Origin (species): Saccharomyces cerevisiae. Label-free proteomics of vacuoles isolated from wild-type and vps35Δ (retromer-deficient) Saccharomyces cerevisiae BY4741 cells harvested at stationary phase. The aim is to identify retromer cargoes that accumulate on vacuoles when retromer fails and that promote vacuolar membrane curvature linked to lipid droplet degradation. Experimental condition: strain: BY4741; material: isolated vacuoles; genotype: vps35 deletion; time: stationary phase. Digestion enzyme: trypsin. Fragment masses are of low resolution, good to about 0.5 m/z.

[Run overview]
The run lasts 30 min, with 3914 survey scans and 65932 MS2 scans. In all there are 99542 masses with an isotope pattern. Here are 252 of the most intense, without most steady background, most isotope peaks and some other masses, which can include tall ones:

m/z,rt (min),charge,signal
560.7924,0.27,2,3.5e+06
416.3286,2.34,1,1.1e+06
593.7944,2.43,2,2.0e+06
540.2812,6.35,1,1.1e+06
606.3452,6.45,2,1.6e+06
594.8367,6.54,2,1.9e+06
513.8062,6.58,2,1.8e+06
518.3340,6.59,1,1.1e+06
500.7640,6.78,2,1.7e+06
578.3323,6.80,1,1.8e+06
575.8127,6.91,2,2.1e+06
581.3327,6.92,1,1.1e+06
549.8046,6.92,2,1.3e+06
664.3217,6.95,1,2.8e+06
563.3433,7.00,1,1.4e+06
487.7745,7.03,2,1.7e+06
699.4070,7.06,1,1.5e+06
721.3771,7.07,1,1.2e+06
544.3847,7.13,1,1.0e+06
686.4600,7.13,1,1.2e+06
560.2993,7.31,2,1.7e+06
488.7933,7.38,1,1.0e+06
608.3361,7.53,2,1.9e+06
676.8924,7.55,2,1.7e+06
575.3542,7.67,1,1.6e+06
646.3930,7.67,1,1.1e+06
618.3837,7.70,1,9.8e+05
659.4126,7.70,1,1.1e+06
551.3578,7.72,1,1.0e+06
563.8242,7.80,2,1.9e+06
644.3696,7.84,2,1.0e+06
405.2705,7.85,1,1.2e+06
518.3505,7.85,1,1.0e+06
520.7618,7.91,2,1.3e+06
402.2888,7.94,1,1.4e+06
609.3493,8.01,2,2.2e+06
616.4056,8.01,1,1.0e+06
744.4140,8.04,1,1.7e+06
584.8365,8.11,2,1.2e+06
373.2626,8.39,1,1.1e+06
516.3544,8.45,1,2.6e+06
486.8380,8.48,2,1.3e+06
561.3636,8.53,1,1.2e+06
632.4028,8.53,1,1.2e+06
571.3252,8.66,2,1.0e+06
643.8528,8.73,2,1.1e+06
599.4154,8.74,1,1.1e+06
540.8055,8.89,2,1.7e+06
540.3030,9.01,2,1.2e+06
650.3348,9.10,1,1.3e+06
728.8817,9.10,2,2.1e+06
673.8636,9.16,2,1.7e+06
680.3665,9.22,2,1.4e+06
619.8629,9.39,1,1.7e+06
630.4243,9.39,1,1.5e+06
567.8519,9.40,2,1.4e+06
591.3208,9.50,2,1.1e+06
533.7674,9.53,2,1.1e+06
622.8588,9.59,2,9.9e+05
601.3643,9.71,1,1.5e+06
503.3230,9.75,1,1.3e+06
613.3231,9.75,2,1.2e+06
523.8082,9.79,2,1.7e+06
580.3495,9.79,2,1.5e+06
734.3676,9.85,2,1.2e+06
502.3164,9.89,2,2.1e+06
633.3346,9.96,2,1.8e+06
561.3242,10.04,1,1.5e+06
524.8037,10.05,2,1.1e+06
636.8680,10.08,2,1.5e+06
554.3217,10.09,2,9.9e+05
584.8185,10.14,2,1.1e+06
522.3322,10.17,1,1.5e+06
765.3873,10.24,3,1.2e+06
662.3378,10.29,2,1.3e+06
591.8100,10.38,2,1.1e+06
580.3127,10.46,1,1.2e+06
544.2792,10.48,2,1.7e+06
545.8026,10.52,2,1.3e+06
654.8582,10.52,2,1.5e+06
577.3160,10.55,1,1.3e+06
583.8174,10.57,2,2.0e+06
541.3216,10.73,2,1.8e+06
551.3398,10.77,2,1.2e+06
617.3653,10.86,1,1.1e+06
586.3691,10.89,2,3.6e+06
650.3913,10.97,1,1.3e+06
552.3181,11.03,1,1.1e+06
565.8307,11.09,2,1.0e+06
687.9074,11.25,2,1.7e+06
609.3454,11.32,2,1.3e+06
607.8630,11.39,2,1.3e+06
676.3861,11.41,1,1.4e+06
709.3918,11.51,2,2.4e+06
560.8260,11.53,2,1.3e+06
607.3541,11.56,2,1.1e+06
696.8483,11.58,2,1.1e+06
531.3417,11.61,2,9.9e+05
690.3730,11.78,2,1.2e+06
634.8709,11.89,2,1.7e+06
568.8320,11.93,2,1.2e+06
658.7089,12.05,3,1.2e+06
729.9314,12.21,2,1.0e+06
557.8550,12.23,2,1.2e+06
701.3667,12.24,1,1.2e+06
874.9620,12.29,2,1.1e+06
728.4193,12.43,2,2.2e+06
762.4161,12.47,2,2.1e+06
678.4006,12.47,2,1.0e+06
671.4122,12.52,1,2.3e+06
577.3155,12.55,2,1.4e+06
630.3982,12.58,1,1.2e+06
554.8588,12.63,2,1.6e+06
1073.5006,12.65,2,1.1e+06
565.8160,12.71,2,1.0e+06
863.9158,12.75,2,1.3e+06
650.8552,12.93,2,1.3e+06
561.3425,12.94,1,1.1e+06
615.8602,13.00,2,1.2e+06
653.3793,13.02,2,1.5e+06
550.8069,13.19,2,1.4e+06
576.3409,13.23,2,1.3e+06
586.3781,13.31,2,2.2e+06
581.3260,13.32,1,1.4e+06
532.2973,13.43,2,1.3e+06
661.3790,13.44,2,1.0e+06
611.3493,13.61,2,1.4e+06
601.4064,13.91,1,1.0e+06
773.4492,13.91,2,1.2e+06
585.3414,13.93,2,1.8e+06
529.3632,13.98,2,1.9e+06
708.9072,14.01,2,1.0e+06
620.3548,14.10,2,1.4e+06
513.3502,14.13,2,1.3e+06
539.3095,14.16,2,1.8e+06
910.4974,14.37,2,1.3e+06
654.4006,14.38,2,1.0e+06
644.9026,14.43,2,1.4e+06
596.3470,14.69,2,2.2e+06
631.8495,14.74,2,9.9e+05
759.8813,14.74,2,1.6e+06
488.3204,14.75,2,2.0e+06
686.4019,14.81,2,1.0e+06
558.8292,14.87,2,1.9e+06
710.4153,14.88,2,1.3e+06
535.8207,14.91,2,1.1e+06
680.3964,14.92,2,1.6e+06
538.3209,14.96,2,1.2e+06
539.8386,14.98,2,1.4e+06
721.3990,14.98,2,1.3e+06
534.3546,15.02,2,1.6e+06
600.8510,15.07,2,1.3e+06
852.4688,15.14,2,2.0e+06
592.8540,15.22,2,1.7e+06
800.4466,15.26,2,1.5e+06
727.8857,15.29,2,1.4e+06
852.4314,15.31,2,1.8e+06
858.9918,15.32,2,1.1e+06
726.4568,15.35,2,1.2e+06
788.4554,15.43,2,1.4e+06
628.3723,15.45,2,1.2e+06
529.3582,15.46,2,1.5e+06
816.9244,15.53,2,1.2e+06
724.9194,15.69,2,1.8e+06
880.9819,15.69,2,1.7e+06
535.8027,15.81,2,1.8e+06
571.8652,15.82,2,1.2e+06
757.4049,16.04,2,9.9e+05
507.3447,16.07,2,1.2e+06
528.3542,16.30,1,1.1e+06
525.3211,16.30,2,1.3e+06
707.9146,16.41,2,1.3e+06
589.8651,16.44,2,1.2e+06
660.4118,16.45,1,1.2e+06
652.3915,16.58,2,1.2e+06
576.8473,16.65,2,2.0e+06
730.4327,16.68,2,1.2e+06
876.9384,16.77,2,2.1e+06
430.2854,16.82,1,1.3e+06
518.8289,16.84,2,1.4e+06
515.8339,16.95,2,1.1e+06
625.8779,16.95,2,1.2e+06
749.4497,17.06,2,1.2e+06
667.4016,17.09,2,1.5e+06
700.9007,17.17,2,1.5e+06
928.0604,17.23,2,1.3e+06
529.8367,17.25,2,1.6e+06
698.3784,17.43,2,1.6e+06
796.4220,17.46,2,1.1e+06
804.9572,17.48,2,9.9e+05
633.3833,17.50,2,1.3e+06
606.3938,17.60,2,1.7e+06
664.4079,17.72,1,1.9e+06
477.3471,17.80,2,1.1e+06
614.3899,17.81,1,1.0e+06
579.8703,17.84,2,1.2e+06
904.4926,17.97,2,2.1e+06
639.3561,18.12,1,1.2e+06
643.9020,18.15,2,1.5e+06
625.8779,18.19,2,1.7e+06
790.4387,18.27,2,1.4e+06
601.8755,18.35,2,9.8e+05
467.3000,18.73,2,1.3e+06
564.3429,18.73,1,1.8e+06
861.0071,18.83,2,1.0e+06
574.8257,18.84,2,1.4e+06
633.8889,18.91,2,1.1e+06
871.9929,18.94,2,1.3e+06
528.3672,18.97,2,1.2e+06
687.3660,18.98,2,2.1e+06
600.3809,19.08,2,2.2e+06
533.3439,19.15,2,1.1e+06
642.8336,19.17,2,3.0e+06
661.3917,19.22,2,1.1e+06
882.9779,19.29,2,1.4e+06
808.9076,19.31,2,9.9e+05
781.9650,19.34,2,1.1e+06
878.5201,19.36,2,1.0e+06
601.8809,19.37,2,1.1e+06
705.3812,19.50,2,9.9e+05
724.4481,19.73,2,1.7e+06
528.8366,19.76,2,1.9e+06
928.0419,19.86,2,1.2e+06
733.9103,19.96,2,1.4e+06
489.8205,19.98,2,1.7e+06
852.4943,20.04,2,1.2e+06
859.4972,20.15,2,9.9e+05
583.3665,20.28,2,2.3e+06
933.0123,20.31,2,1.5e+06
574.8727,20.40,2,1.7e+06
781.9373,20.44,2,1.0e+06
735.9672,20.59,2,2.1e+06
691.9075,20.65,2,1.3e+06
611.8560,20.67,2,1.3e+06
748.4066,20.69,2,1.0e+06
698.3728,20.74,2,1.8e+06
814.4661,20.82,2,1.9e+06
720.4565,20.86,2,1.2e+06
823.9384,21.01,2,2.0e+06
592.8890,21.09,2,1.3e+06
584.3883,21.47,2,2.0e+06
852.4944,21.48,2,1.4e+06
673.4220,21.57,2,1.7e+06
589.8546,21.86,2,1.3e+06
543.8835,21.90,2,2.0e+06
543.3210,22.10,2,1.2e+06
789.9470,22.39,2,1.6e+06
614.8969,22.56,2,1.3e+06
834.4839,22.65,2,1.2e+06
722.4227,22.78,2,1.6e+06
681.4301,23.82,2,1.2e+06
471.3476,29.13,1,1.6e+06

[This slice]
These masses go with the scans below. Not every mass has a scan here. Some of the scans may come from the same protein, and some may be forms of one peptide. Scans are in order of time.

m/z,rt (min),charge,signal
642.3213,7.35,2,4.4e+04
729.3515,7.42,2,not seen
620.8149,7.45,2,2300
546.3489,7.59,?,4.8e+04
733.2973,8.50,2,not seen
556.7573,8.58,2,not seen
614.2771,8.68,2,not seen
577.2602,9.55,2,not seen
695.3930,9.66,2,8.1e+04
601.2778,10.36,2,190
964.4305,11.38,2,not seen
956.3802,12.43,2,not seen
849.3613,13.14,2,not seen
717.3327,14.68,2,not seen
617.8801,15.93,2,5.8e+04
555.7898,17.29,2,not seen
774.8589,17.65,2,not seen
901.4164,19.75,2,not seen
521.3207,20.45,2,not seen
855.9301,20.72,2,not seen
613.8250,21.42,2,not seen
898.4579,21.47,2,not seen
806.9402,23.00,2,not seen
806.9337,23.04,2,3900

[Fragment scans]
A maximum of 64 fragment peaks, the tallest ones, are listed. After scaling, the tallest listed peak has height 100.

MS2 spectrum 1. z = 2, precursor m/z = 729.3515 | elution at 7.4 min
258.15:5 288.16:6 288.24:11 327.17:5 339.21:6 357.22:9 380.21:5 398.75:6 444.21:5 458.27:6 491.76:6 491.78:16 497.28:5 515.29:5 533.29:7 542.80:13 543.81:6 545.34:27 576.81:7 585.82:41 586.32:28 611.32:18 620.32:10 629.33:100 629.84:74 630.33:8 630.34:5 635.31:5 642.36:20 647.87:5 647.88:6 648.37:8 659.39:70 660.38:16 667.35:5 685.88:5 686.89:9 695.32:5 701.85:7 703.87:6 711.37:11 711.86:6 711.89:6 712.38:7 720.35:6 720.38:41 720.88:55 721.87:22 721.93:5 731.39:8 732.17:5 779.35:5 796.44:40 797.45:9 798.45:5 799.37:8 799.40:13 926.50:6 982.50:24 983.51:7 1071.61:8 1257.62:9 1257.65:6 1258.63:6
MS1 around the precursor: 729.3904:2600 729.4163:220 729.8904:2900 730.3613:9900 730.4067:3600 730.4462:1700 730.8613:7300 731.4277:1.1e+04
Labelled peaks: y4 (545.34) | y5 +N (659.39) | y6 +H (796.44) | y6^2 (398.75) | y8 +GE (982.50) | y8^2 (491.78) | y11 +SST (1257.62) | y11^2 (629.33) | y12^2 +L (685.88) | b6 (533.29) | b8 +EH (799.40) | y6-NH3 (779.35) | y11-H2O^2 (620.32) | b4-H2O (357.22) | b5-H2O (458.27) | b6-H2O (515.29) | y2 or b3 (288.24) | y10^2 or b11^2 (585.82) | y5-NH3 or b12^2 (642.36) | prec-H2O^2 (720.38) | y5 13C (660.38) | y6 13C (797.45) | y8 13C (983.51)
Candidate peptides:
1) SLSSTGEHNQELR [almost certain]

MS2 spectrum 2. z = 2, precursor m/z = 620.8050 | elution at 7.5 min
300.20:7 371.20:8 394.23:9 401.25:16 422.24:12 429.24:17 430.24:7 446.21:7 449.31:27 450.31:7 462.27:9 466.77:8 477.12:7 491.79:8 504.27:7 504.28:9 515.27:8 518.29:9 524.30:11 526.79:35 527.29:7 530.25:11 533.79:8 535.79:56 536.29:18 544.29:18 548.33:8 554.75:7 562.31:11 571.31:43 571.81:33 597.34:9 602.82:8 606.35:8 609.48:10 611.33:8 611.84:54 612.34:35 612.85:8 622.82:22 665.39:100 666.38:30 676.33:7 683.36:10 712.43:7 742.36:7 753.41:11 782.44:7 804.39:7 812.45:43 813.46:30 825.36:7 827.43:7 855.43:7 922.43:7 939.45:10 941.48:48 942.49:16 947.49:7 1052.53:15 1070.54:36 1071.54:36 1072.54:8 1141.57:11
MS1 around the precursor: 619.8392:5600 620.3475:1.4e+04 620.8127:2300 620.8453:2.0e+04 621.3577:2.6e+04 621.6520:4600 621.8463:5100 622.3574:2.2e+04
Labelled peaks: y4 (449.31) | y6 +SE (665.39) | y7 +F (812.45) | y8 +E (941.48) | y9 +E (1070.54) | y9^2 (535.79) | y10 +A (1141.57) | y10^2 (571.31) | b3 +VAE (300.20) | b4 +E (429.24) | y8-H2O^2 (462.27) | y9-H2O (1052.53) | y10-H2O^2 (562.31) | a4 (401.25) | prec-H2O^2 (611.84) | y4 13C (450.31) | y6 13C (666.38) | y8 13C (942.49)
Candidate peptides:
1) VAEEFSESSKK [almost certain]

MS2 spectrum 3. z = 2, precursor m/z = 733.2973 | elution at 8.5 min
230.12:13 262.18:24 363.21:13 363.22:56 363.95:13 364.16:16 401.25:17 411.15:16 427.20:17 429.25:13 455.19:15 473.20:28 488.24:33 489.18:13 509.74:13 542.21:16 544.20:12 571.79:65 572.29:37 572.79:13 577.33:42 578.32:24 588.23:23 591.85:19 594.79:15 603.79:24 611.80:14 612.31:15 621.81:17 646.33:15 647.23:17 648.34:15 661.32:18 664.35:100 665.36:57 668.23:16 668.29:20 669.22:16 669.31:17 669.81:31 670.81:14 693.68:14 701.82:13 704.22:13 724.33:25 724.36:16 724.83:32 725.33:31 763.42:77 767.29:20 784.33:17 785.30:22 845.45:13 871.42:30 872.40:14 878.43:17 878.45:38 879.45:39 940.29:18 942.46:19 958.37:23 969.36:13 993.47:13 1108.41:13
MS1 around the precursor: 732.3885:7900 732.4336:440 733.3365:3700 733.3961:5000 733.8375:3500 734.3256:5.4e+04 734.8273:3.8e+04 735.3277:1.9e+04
Labelled peaks: y2 +DK (262.18) | y3 +T (363.22) | y5 +DV (577.33) | y6 +S (664.35) | y7 +V (763.42) | y8 +D (878.45) | y9 +D (993.47) | y10 +D (1108.41) | y11^2 +N (611.80) | b5 (473.20) | b6 +D (588.23) | y6-H2O (646.33) | b5-H2O (455.19) | b8-H2O (784.33) | b8-NH3 (785.30) | b9-H2O (871.42) | prec-H2O^2 (724.33) | y6 13C (665.36) | b9-H2O 13C (872.40)
Candidate peptides:
1) GADNDDDVSDVTDK [almost certain]

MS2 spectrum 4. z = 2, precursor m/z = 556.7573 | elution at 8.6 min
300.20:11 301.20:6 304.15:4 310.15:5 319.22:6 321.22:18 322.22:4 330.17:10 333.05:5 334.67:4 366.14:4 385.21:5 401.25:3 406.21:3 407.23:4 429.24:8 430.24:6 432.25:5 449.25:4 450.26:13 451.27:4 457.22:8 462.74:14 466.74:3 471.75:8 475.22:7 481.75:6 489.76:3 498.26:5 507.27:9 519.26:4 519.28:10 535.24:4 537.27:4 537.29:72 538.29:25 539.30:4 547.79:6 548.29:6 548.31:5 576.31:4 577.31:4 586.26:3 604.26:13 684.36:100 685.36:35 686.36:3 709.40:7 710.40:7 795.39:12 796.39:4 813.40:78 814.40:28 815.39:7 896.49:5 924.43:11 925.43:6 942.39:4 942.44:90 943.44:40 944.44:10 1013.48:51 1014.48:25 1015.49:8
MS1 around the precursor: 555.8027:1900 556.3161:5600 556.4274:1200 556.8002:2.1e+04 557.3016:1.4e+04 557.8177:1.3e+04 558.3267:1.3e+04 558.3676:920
Against scan 2, this peptide measures about 128.10 Da lighter. Recurring here: scan 2's b3 and b4. Moved by the same mass: that scan's y4 to 321.22 (y3 here), y6 to 537.29 (y5 here), y7 to 684.36 (y6 here), y8 to 813.40 (y7 here), y9 to 942.44 (y8 here).
Labelled peaks: y3 +SSK (321.22) | y4 +E (450.26) | y5 +S (537.29) | y6 +F (684.36) | y7 +E (813.40) | y7^2 (407.23) | y8 +E (942.44) | y8^2 (471.75) | y9 +A (1013.48) | y9^2 (507.27) | b3 +VAE (300.20) | b4 +E (429.24) | b5 +F (576.31) | y3-NH3 (304.15) | y4-H2O (432.25) | y5-H2O (519.28) | y7-H2O (795.39) | y8-H2O (924.43) | y8-H2O^2 (462.74) | a4 (401.25) | prec-H2O^2 (547.79) | y4 13C (451.27) | y5 13C (538.29) | y6 13C (685.36) | y7 13C (814.40) | y8 13C (943.44) | y9 13C (1014.48)
Candidate peptides:
1) VAEEFSESSK [almost certain]

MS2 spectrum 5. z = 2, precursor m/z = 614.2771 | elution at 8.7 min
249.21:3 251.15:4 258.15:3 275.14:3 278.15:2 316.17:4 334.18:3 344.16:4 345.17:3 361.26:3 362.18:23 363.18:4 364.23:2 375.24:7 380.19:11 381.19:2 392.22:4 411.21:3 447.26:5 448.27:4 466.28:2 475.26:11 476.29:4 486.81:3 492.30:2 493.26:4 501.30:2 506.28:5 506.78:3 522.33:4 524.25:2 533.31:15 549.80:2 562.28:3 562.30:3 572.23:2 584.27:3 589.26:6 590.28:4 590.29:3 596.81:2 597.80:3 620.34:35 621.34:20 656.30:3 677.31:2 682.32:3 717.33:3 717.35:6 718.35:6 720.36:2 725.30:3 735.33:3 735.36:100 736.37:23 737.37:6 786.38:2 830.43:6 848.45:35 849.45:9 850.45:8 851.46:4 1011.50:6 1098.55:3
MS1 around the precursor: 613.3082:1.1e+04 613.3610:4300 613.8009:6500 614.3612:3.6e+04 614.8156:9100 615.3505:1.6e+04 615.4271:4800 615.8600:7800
Labelled peaks: y3 +NNK (375.24) | y5 +GT (533.31) | y6 +S (620.34) | y7 +D (735.36) | y8 +L (848.45) | y9 +Y (1011.50) | y9^2 (506.28) | y10 +S (1098.55) | y10^2 (549.80) | b3 +ESY (380.19) | b4 +L (493.26) | y7-H2O (717.35) | y8-H2O (830.43) | b3-H2O (362.18) | b4-H2O (475.26) | b6-H2O (677.31) | b3 13C (381.19) | y7 13C (736.37) | y8 13C (849.45)
Candidate peptides:
1) ESYLDSGTNNK [almost certain]

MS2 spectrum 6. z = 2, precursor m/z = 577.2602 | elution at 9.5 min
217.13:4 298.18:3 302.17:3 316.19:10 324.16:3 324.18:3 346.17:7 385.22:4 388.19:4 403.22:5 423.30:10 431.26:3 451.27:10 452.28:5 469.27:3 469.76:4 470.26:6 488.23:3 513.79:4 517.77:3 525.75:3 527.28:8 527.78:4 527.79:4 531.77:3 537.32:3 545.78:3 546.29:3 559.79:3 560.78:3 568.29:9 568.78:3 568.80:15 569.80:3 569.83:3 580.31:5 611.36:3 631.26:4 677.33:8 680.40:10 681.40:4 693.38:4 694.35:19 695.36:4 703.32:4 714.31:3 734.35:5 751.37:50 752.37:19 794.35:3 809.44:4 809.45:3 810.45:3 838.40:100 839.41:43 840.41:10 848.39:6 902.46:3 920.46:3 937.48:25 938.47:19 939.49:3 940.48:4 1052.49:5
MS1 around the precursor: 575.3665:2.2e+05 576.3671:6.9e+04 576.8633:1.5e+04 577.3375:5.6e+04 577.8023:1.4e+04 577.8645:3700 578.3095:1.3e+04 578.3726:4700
Labelled peaks: y3 +FER (451.27) | y4 +E (580.31) | y5 +N (694.35) | y6 +G (751.37) | y7 +S (838.40) | y8 +V (937.48) | y8^2 (469.27) | y9 +D (1052.49) | b2 +TD (217.13) | b3 +V (316.19) | b4 +S (403.22) | b7 +GNE (703.32) | y5-NH3 (677.33) | y6-NH3 (734.35) | y8-NH3 (920.46) | b3-H2O (298.18) | b4-H2O (385.22) | a6 (546.29) | prec-H2O^2 (568.29) | y5 13C (695.36) | y6 13C (752.37) | y7 13C (839.41)
Candidate peptides:
1) TDVSGNEFER [almost certain]

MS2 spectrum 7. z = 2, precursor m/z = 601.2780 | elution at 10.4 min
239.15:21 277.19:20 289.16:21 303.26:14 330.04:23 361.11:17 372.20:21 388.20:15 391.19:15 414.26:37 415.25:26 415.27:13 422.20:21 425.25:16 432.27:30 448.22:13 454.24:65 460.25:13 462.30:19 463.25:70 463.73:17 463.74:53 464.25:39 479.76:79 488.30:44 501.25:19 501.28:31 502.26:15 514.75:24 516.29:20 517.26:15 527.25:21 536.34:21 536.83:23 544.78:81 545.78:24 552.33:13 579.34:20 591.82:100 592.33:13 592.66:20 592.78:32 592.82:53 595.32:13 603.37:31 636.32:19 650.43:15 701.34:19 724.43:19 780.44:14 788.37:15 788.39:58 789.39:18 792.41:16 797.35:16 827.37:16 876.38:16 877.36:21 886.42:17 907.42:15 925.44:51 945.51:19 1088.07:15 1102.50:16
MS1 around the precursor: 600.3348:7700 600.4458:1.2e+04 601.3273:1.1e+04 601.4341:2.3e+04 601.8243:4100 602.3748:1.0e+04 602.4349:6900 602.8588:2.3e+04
Labelled peaks: y3 +YDK (425.25) | y5 +FE (701.34) | y6 +S (788.39) | y7 +H (925.44) | y7^2 (463.25) | y8^2 +Y (544.78) | b2 +IY (277.19) | b3 +H (414.26) | b4 +S (501.28) | y7-H2O (907.42) | prec-H2O^2 (591.82) | y6 13C (789.39)
Candidate peptides:
1) IYHSFEYDK [highly likely]

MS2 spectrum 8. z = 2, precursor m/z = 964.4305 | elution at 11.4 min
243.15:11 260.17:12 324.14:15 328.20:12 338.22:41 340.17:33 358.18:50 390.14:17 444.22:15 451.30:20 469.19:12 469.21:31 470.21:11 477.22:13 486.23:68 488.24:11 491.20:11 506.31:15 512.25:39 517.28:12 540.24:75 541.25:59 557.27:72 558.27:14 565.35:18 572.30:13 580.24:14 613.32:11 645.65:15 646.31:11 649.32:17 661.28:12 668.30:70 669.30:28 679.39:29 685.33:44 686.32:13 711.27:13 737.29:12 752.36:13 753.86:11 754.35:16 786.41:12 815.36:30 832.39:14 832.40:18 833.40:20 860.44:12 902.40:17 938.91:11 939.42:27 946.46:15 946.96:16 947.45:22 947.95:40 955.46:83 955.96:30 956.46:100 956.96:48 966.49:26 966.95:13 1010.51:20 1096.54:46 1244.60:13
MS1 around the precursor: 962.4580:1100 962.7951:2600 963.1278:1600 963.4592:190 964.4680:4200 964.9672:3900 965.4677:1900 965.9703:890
Labelled peaks: y2 +YR (338.22) | y3 +I (451.30) | y4 +N (565.35) | y5 +N (679.39) | y9 (1096.54) | b2 +QN (243.15) | b3 +D (358.18) | b4 +Q (486.23) | b5 +A (557.27) | b6 +Q (685.33) | b7 +F (832.40) | y5-H2O (661.28) | b3-H2O (340.17) | b4-NH3 (469.21) | b5-NH3 (540.24) | b6-NH3 (668.30) | b7-NH3 (815.36) | b8-NH3 (902.40) | prec-H2O^2 (955.46) | b4-NH3 13C (470.21) | b5 13C (558.27) | b6-NH3 13C (669.30) | b6 13C (686.32)
Candidate peptides:
1) QNDQAQFSDTNNNIYR [almost certain]

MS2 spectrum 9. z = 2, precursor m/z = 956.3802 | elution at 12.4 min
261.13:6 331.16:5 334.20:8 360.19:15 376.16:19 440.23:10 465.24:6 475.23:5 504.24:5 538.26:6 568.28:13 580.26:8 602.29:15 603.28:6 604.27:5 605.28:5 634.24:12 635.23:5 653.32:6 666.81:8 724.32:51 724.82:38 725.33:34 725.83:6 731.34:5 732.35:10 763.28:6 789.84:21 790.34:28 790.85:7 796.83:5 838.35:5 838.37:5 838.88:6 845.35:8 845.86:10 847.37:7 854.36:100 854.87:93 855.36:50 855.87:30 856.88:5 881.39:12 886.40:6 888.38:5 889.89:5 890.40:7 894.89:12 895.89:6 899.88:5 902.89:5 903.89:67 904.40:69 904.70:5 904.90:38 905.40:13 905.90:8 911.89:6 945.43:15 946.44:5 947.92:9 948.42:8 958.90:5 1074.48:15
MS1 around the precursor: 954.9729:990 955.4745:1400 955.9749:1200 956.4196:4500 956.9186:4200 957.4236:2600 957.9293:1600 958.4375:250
Labelled peaks: y3 +EVS (334.20) | y4 +M (465.24) | y5 +D (580.26) | y7 +EE (838.35) | b4 (440.23) | b5 +Q (568.28) | b6 +Y (731.34) | b8 +DV (945.43) | b9 +E (1074.48) | b10^2 +E (602.29) | b11^2 +E (666.81) | b12^2 +D (724.32) | b13^2 +M (789.84) | b14^2 +E (854.36) | b15^2 +V (903.89) | b8 13C (946.44)
Candidate peptides:
1) NSHTQYDVEEEDMEVS [almost certain]

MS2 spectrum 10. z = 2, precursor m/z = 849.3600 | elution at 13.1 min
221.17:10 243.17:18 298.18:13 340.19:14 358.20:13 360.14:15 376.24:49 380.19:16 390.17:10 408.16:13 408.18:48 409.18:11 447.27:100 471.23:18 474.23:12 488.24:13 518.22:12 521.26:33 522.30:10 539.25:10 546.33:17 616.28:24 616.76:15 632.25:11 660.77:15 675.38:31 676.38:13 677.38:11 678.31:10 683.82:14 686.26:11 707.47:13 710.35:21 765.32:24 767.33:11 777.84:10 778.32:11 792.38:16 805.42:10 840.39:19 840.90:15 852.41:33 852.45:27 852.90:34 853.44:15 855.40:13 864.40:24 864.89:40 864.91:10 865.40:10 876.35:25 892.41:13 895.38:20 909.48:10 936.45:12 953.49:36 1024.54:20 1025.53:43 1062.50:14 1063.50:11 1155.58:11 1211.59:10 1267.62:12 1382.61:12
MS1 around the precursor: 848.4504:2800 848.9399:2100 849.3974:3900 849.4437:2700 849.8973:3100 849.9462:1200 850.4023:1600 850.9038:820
Labelled peaks: y4 (376.24) | y5 +A (447.27) | y6 +V (546.33) | y7 +E (675.38) | y10 +EEE (1062.50) | y13^2 +ELD (710.35) | b3 +DYE (408.18) | b4 +L (521.26) | b6 +DE (765.32) | y4-H2O (358.20) | b3-H2O (390.17) | b7-H2O (876.35) | a3 (380.19) | prec-H2O^2 (840.39) | b3 13C (409.18) | b4 13C (522.30) | y7 13C (676.38) | y10 13C (1063.50)
Candidate peptides:
1) DYELDEEEEVAGSGR [almost certain]

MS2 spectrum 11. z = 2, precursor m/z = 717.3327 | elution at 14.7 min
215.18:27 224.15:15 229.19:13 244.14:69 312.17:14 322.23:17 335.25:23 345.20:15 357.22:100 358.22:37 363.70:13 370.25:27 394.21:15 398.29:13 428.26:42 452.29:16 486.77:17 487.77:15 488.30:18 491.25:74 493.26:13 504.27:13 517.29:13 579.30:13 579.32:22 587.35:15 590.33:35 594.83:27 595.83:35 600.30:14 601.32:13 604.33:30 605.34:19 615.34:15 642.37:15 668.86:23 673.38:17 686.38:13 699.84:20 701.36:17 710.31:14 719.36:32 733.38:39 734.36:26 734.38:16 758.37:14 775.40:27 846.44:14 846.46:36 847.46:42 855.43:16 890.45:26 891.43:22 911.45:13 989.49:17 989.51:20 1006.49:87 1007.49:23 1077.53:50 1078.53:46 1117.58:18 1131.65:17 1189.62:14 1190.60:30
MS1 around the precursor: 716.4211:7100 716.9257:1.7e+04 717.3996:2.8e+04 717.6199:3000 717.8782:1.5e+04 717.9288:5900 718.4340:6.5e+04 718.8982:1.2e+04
Labelled peaks: y4 (491.25) | y5 +I (604.33) | y6 +E (733.38) | y7 +L (846.46) | y8 +C[Carbamidomethyl] (1006.49) | y9 +A (1077.53) | y10 +I (1190.60) | y10^2 (595.83) | b2 +NE (244.14) | b3 +I (357.22) | b4 +A (428.26) | b6 +C[Carbamidomethyl]L (701.36) | y5-NH3 (587.35) | y8-NH3 (989.51) | a6 (673.38) | y8 13C (1007.49)
Candidate peptides:
1) NEIAC[Carbamidomethyl]LEINDDK [almost certain]

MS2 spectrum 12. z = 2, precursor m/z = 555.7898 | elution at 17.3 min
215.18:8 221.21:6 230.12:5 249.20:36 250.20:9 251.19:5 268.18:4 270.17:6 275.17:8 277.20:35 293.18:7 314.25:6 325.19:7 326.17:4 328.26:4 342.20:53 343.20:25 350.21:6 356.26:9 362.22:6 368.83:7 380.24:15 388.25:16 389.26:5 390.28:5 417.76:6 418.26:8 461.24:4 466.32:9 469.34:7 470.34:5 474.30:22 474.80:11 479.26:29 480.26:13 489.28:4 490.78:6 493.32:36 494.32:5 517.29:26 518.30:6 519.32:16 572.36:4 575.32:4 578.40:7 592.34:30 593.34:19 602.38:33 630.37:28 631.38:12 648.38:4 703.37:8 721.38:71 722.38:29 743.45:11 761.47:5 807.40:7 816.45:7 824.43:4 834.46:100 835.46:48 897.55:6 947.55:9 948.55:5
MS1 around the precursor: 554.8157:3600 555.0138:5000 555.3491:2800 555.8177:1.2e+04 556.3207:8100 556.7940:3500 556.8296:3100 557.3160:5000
Labelled peaks: y2 +HW (342.20) | y3 +H (479.26) | y4 +I (592.34) | y5 +E (721.38) | y6 +I (834.46) | y6^2 (417.76) | y7 +L (947.55) | y7^2 (474.30) | b2 +YL (277.20) | b3 +I (390.28) | b4 +E (519.32) | y3-H2O (461.24) | y5-H2O (703.37) | y6-H2O (816.45) | a2 (249.20) | a3 (362.22) | y5 13C (722.38) | y6 13C (835.46) | y7 13C (948.55)
Candidate peptides:
1) YLIEIHHW [almost certain]

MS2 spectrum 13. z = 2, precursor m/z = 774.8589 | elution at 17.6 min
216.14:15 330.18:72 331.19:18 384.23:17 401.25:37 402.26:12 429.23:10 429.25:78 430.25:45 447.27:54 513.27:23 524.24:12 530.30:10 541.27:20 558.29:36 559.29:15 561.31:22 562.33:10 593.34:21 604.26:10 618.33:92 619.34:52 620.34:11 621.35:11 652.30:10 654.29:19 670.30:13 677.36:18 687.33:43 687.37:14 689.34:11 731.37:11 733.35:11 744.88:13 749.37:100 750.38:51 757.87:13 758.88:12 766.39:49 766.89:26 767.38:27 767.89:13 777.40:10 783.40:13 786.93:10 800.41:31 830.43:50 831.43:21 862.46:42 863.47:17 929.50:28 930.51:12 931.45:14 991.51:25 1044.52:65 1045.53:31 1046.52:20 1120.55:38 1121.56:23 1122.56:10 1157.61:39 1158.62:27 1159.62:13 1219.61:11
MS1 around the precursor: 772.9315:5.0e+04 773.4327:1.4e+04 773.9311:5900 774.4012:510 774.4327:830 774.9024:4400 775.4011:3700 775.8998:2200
Labelled peaks: y3 +WNK (447.27) | y4 +N (561.31) | y5 +G (618.33) | y6 +M (749.37) | y7 +I (862.46) | y8 +E (991.51) | y9 +E (1120.55) | y10 +V (1219.61) | b2 +TN (216.14) | b3 +N (330.18) | b4 +V (429.25) | b5 +E (558.29) | b6 +E (687.33) | b7 +I (800.41) | b8 +M (931.45) | y6-H2O (731.37) | b5-NH3 (541.27) | b6-NH3 (670.30) | b7-NH3 (783.40) | a4 (401.25) | a5 (530.30) | b5 13C (559.29) | y4 13C (562.33) | y6 13C (750.38) | y7 13C (863.47) | y9 13C (1121.56)
Candidate peptides:
1) TNNVEEIMGNWNK [almost certain]

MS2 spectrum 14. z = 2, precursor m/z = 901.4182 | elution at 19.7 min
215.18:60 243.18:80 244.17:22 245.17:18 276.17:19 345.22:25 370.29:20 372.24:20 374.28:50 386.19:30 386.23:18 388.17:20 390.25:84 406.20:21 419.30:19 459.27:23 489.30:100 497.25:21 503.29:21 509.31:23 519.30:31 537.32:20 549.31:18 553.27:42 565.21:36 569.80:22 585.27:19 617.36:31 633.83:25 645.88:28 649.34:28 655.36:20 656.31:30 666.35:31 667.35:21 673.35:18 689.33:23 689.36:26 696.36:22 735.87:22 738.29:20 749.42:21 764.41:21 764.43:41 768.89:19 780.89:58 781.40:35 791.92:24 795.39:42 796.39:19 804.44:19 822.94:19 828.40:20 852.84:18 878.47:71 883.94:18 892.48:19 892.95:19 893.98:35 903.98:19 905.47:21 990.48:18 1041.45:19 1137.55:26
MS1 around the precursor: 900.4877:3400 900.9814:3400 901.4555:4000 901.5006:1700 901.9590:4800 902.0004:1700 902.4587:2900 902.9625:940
Labelled peaks: y3 +INK (374.28) | y4 +D (489.30) | y5 +Q (617.36) | y6 +F (764.43) | y7 +N (878.47) | b2 +EI (243.18) | b3 +F (390.25) | b4 +F (537.32) | b5 +E (666.35) | b6 +E (795.39) | y8-NH3 (990.48) | b3-H2O (372.24) | b4-H2O (519.30) | a2 (215.18) | a4 (509.31) | prec-H2O^2 (892.48) | b6 13C (796.39)
Candidate peptides:
1) EIFFEEENFQDINK [almost certain]

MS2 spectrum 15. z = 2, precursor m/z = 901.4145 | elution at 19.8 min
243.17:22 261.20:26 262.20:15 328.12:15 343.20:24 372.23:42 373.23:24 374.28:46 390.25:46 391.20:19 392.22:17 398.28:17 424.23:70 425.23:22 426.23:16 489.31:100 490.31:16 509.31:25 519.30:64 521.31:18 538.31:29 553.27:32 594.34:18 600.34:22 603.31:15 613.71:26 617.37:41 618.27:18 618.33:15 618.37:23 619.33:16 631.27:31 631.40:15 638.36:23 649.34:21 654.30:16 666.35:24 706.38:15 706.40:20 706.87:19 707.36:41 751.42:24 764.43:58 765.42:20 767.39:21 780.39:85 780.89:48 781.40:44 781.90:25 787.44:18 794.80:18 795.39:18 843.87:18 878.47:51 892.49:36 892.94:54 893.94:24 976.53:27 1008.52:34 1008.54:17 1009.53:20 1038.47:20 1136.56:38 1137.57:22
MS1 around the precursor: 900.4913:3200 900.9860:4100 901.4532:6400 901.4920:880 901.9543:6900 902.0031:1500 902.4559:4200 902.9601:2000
The same precursor as scan 14 and at about the same time. Shared peaks include scan 14's b3, b5, b6, y3, y4, y5, y6 and y7.
Labelled peaks: y2 +NK (261.20) | y3 +I (374.28) | y4 +D (489.31) | y5 +Q (617.37) | y6 +F (764.43) | y7 +N (878.47) | y9 +EE (1136.56) | y11^2 +FE (706.87) | y12^2 +F (780.39) | b2 +EI (243.17) | b3 +F (390.25) | b5 +FE (666.35) | b6 +E (795.39) | b8 +EN (1038.47) | y5-NH3 (600.34) | b3-H2O (372.23) | b4-H2O (519.30) | a4 (509.31) | a5 (638.36) | a6 (767.39) | prec-H2O^2 (892.49) | y4 13C (490.31) | y5 13C (618.27) | y6 13C (765.42) | y9 13C (1137.57)
Candidate peptides:
1) EIFFEEENFQDINK [almost certain]

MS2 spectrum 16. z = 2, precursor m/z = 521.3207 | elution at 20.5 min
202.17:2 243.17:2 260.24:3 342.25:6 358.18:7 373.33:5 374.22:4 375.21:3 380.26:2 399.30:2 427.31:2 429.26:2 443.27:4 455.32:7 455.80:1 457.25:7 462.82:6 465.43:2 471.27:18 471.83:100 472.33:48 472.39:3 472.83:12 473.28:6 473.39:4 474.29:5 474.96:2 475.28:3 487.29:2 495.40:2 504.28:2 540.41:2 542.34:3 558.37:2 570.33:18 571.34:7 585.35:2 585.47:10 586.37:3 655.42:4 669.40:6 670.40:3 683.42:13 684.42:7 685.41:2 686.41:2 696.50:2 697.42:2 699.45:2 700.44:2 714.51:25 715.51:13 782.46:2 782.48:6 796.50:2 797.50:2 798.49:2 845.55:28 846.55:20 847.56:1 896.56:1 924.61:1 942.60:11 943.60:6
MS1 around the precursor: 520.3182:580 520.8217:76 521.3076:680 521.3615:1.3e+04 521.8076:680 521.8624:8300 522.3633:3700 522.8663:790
Labelled peaks: y2 +IK (260.24) | y3 +I (373.33) | y4 +V (472.33) | y5 +L (585.47) | y6 +E (714.51) | y7 +M (845.55) | y8 +P (942.60) | y8^2 (471.83) | b4 (457.25) | b5 +L (570.33) | b6 +V (669.40) | b7 +I (782.48) | y4-NH3 (455.32) | a5 (542.34) | b5 13C (571.34) | y5 13C (586.37) | b6 13C (670.40) | y6 13C (715.51) | y8 13C (943.60)
Candidate peptides:
1) VPMELVIIK [almost certain]

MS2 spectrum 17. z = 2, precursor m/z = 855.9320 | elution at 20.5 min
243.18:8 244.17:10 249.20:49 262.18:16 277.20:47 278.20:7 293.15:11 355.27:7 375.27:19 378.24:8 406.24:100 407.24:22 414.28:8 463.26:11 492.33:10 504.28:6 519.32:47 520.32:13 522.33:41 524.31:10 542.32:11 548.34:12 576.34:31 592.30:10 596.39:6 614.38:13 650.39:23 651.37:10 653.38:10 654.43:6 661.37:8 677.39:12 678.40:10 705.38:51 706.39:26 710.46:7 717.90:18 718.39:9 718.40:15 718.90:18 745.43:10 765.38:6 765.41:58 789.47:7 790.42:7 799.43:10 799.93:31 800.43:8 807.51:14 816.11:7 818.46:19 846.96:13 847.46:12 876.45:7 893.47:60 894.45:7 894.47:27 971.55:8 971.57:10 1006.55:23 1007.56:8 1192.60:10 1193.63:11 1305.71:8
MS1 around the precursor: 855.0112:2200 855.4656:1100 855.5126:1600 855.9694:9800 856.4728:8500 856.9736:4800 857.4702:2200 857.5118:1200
Labelled peaks: y2 +DK (262.18) | y3 +I (375.27) | y4 +F (522.33) | y5 +Q (650.39) | y6 +D (765.41) | y7 +Q (893.47) | y8 +L (1006.55) | y10 +GE (1192.60) | y11 +L (1305.71) | y11^2 (653.38) | y12^2 +E (717.90) | y13^2 +Y (799.43) | b2 +IY (277.20) | b3 +E (406.24) | b4 +L (519.32) | b5 +G (576.34) | b6 +E (705.38) | b7 +L (818.46) | y2-H2O (244.17) | y4-H2O (504.28) | y7-NH3 (876.45) | a2 (249.20) | a3 (378.24) | a5 (548.34) | a6 (677.39) | prec-H2O^2 (846.96) | b3 13C (407.24) | b4 13C (520.32) | y5 13C (651.37) | b6 13C (706.39) | y7 13C (894.45) | y8 13C (1007.56)
Candidate peptides:
1) IYELGELQDQFIDK [almost certain]

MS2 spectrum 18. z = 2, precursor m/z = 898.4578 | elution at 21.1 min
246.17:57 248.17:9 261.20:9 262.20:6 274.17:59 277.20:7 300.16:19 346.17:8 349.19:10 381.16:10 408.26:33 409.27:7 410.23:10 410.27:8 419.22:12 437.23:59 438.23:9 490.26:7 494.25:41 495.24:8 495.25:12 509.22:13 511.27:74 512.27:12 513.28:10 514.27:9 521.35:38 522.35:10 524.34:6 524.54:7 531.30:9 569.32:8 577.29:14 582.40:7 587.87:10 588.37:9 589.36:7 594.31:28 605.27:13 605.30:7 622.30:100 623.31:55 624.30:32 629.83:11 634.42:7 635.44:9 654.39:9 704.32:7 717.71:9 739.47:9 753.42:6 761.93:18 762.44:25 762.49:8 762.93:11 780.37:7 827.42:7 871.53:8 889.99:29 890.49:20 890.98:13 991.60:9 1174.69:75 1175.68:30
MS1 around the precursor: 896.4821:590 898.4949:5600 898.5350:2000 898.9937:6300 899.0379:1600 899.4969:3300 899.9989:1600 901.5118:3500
Labelled peaks: y2 +NK (261.20) | y3 +F (408.26) | y4 +L (521.35) | y5 +I (634.42) | y6 +Q (762.44) | y10 (1174.69) | y10^2 (587.87) | y13^2 +YGQ (761.93) | b2 +C[Carbamidomethyl]I (274.17) | b3 +Y (437.23) | b4 +G (494.25) | b5 +Q (622.30) | b3-H2O (419.22) | b5-NH3 (605.27) | a2 (246.17) | a5 (594.31) | b3 13C (438.23) | b4 13C (495.24) | y4 13C (522.35) | y10 13C (1175.68)
Candidate peptides:
1) C[Carbamidomethyl]IYGQPSDIQILFNK [almost certain]

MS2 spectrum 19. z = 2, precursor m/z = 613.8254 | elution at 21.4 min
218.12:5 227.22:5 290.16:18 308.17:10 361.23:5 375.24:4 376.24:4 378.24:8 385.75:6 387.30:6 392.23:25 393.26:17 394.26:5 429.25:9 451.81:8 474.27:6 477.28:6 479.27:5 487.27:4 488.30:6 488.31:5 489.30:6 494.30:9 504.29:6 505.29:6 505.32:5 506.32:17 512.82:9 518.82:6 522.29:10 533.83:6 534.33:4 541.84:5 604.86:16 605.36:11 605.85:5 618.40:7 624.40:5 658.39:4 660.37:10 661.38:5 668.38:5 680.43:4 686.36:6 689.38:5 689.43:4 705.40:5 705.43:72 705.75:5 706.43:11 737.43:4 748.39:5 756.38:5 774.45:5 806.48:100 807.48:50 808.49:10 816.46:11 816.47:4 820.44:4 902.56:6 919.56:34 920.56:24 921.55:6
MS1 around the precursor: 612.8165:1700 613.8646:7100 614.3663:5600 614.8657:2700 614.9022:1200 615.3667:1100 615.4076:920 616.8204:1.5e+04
Labelled peaks: y3 +NMK (392.23) | y4 +L (505.29) | y5 +I (618.40) | y6 +S (705.43) | y7 +T (806.48) | y8 +L (919.56) | y9^2 +Y (541.84) | b3 +GSY (308.17) | b5 +LT (522.29) | y3-NH3 (375.24) | y4-H2O (487.27) | y4-NH3 (488.30) | y8-NH3 (902.56) | b3-H2O (290.16) | b5-H2O (504.29) | a5 (494.30) | prec-H2O^2 (604.86) | y7 13C (807.48) | y8 13C (920.56)
Candidate peptides:
1) GSYLTSILNMK [almost certain]

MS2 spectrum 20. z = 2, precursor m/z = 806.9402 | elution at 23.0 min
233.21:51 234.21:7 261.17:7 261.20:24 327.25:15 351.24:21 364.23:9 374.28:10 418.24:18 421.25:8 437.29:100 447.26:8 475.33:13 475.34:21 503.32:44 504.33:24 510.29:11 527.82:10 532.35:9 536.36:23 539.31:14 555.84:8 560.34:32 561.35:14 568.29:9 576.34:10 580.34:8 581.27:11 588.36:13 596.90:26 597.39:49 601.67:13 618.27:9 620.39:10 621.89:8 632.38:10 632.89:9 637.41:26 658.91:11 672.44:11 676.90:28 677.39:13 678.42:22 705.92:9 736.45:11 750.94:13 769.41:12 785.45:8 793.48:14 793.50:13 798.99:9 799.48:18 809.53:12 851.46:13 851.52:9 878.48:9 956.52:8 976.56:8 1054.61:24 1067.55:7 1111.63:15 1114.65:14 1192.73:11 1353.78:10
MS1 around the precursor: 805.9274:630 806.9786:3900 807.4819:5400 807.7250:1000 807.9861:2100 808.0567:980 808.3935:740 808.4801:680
Labelled peaks: y4 (437.29) | y5 +V (536.36) | y6 +T (637.41) | y7 +V (736.45) | y8 +G (793.48) | y9 +Y (956.52) | y11^2 +GP (555.84) | y13^2 +LE (676.90) | b2 +IF (261.20) | b3 +L (374.28) | b4 +E (503.32) | b5 +G (560.34) | b9 (976.56) | b13^2 (705.92) | a2 (233.21) | a4 (475.34) | a5 (532.35) | y12^2 or y6-NH3 (620.39) | b5 13C (561.35)
Candidate peptides:
1) IFLEGPYGVTVPHIA [almost certain]

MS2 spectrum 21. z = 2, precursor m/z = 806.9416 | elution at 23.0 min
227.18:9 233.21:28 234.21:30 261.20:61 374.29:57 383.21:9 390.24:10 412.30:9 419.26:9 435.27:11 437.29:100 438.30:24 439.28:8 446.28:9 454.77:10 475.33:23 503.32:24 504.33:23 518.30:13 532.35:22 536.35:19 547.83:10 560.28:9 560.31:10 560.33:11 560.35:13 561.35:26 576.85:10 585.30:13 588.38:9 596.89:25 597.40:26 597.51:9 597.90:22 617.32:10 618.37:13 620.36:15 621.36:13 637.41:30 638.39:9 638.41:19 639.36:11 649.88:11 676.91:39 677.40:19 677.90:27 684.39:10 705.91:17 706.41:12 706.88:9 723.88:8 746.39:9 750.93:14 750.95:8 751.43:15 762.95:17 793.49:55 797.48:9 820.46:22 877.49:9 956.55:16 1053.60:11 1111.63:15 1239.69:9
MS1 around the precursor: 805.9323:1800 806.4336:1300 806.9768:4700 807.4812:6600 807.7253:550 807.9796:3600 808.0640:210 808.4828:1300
The same precursor as scan 20 and at about the same time. The peaks in common include scan 20's b4, b5, y4, y5, y6, y8, y9 and y13^2.
Labelled peaks: y4 (437.29) | y5 +V (536.35) | y6 +T (637.41) | y8 +GV (793.49) | y9 +Y (956.55) | y10 +P (1053.60) | y12 +EG (1239.69) | y13^2 +L (676.91) | b2 +IF (261.20) | b3 +L (374.29) | b4 +E (503.32) | b5 +G (560.35) | b7 +PY (820.46) | b8 +G (877.49) | y4-H2O (419.26) | y5-H2O (518.30) | a2 (233.21) | a4 (475.33) | a5 (532.35) | y12^2 or y6-NH3 (620.36) | y4 13C (438.30) | y6 13C (638.39)
Candidate peptides:
1) IFLEGPYGVTVPHIA [almost certain]

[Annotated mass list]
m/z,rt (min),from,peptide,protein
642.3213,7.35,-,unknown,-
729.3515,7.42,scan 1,SLSSTGEHNQELR,NPR3
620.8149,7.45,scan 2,VAEEFSESSKK,VBA1
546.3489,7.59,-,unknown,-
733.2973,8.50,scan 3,GADNDDDVSDVTDK,LSP1
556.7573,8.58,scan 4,VAEEFSESSK,VBA1
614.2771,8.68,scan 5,ESYLDSGTNNK,NPR3
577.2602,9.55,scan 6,TDVSGNEFER,NPR3
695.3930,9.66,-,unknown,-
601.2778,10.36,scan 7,IYHSFEYDK,SPT7
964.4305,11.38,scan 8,QNDQAQFSDTNNNIYR,NPR3
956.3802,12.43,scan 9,NSHTQYDVEEEDMEVS,NPR3
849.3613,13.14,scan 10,DYELDEEEEVAGSGR,SPT7
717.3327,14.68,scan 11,NEIAC[Carbamidomethyl]LEINDDK,NPR3
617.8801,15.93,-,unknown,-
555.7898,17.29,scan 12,YLIEIHHW,NPR3
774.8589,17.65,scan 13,TNNVEEIMGNWNK,SPT7
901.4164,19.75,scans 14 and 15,EIFFEEENFQDINK,NPR3
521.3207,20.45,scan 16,VPMELVIIK,NPR3
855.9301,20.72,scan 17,IYELGELQDQFIDK,LSP1
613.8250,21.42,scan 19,GSYLTSILNMK,NPR3
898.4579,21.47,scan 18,C[Carbamidomethyl]IYGQPSDIQILFNK,NPR3
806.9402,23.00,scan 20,IFLEGPYGVTVPHIA,FRE1
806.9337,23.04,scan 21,IFLEGPYGVTVPHIA,FRE1

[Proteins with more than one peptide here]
- Scans 1, 5, 6, 8, 9, 11, 12, 14, 15, 16, 18 and 19: 11 peptides of Nitrogen permease regulator 3 (NPR3, P38742). These scans cover residues 232-242, 312-324, 356-371, 383-396, 512-521, 633-644, 670-680, 695-710, 1090-1104, 1113-1121 and 1139-1146 of its 1146 residues.
- Scans 2 and 4: 2 peptides of Vacuolar basic amino acid transporter 1 (VBA1, Q04301). These scans cover residues 63-73 of its 562 residues.
- Scans 3 and 17: 2 peptides of Sphingolipid long chain base-responsive protein LSP1 (LSP1, Q12230). These scans cover residues 90-103 and 108-121 of its 341 residues.
- Scans 7, 10 and 13: 3 peptides of SAGA complex subunit SPT7 (SPT7, P35177). These scans cover residues 294-315 and 569-583 of its 1332 residues.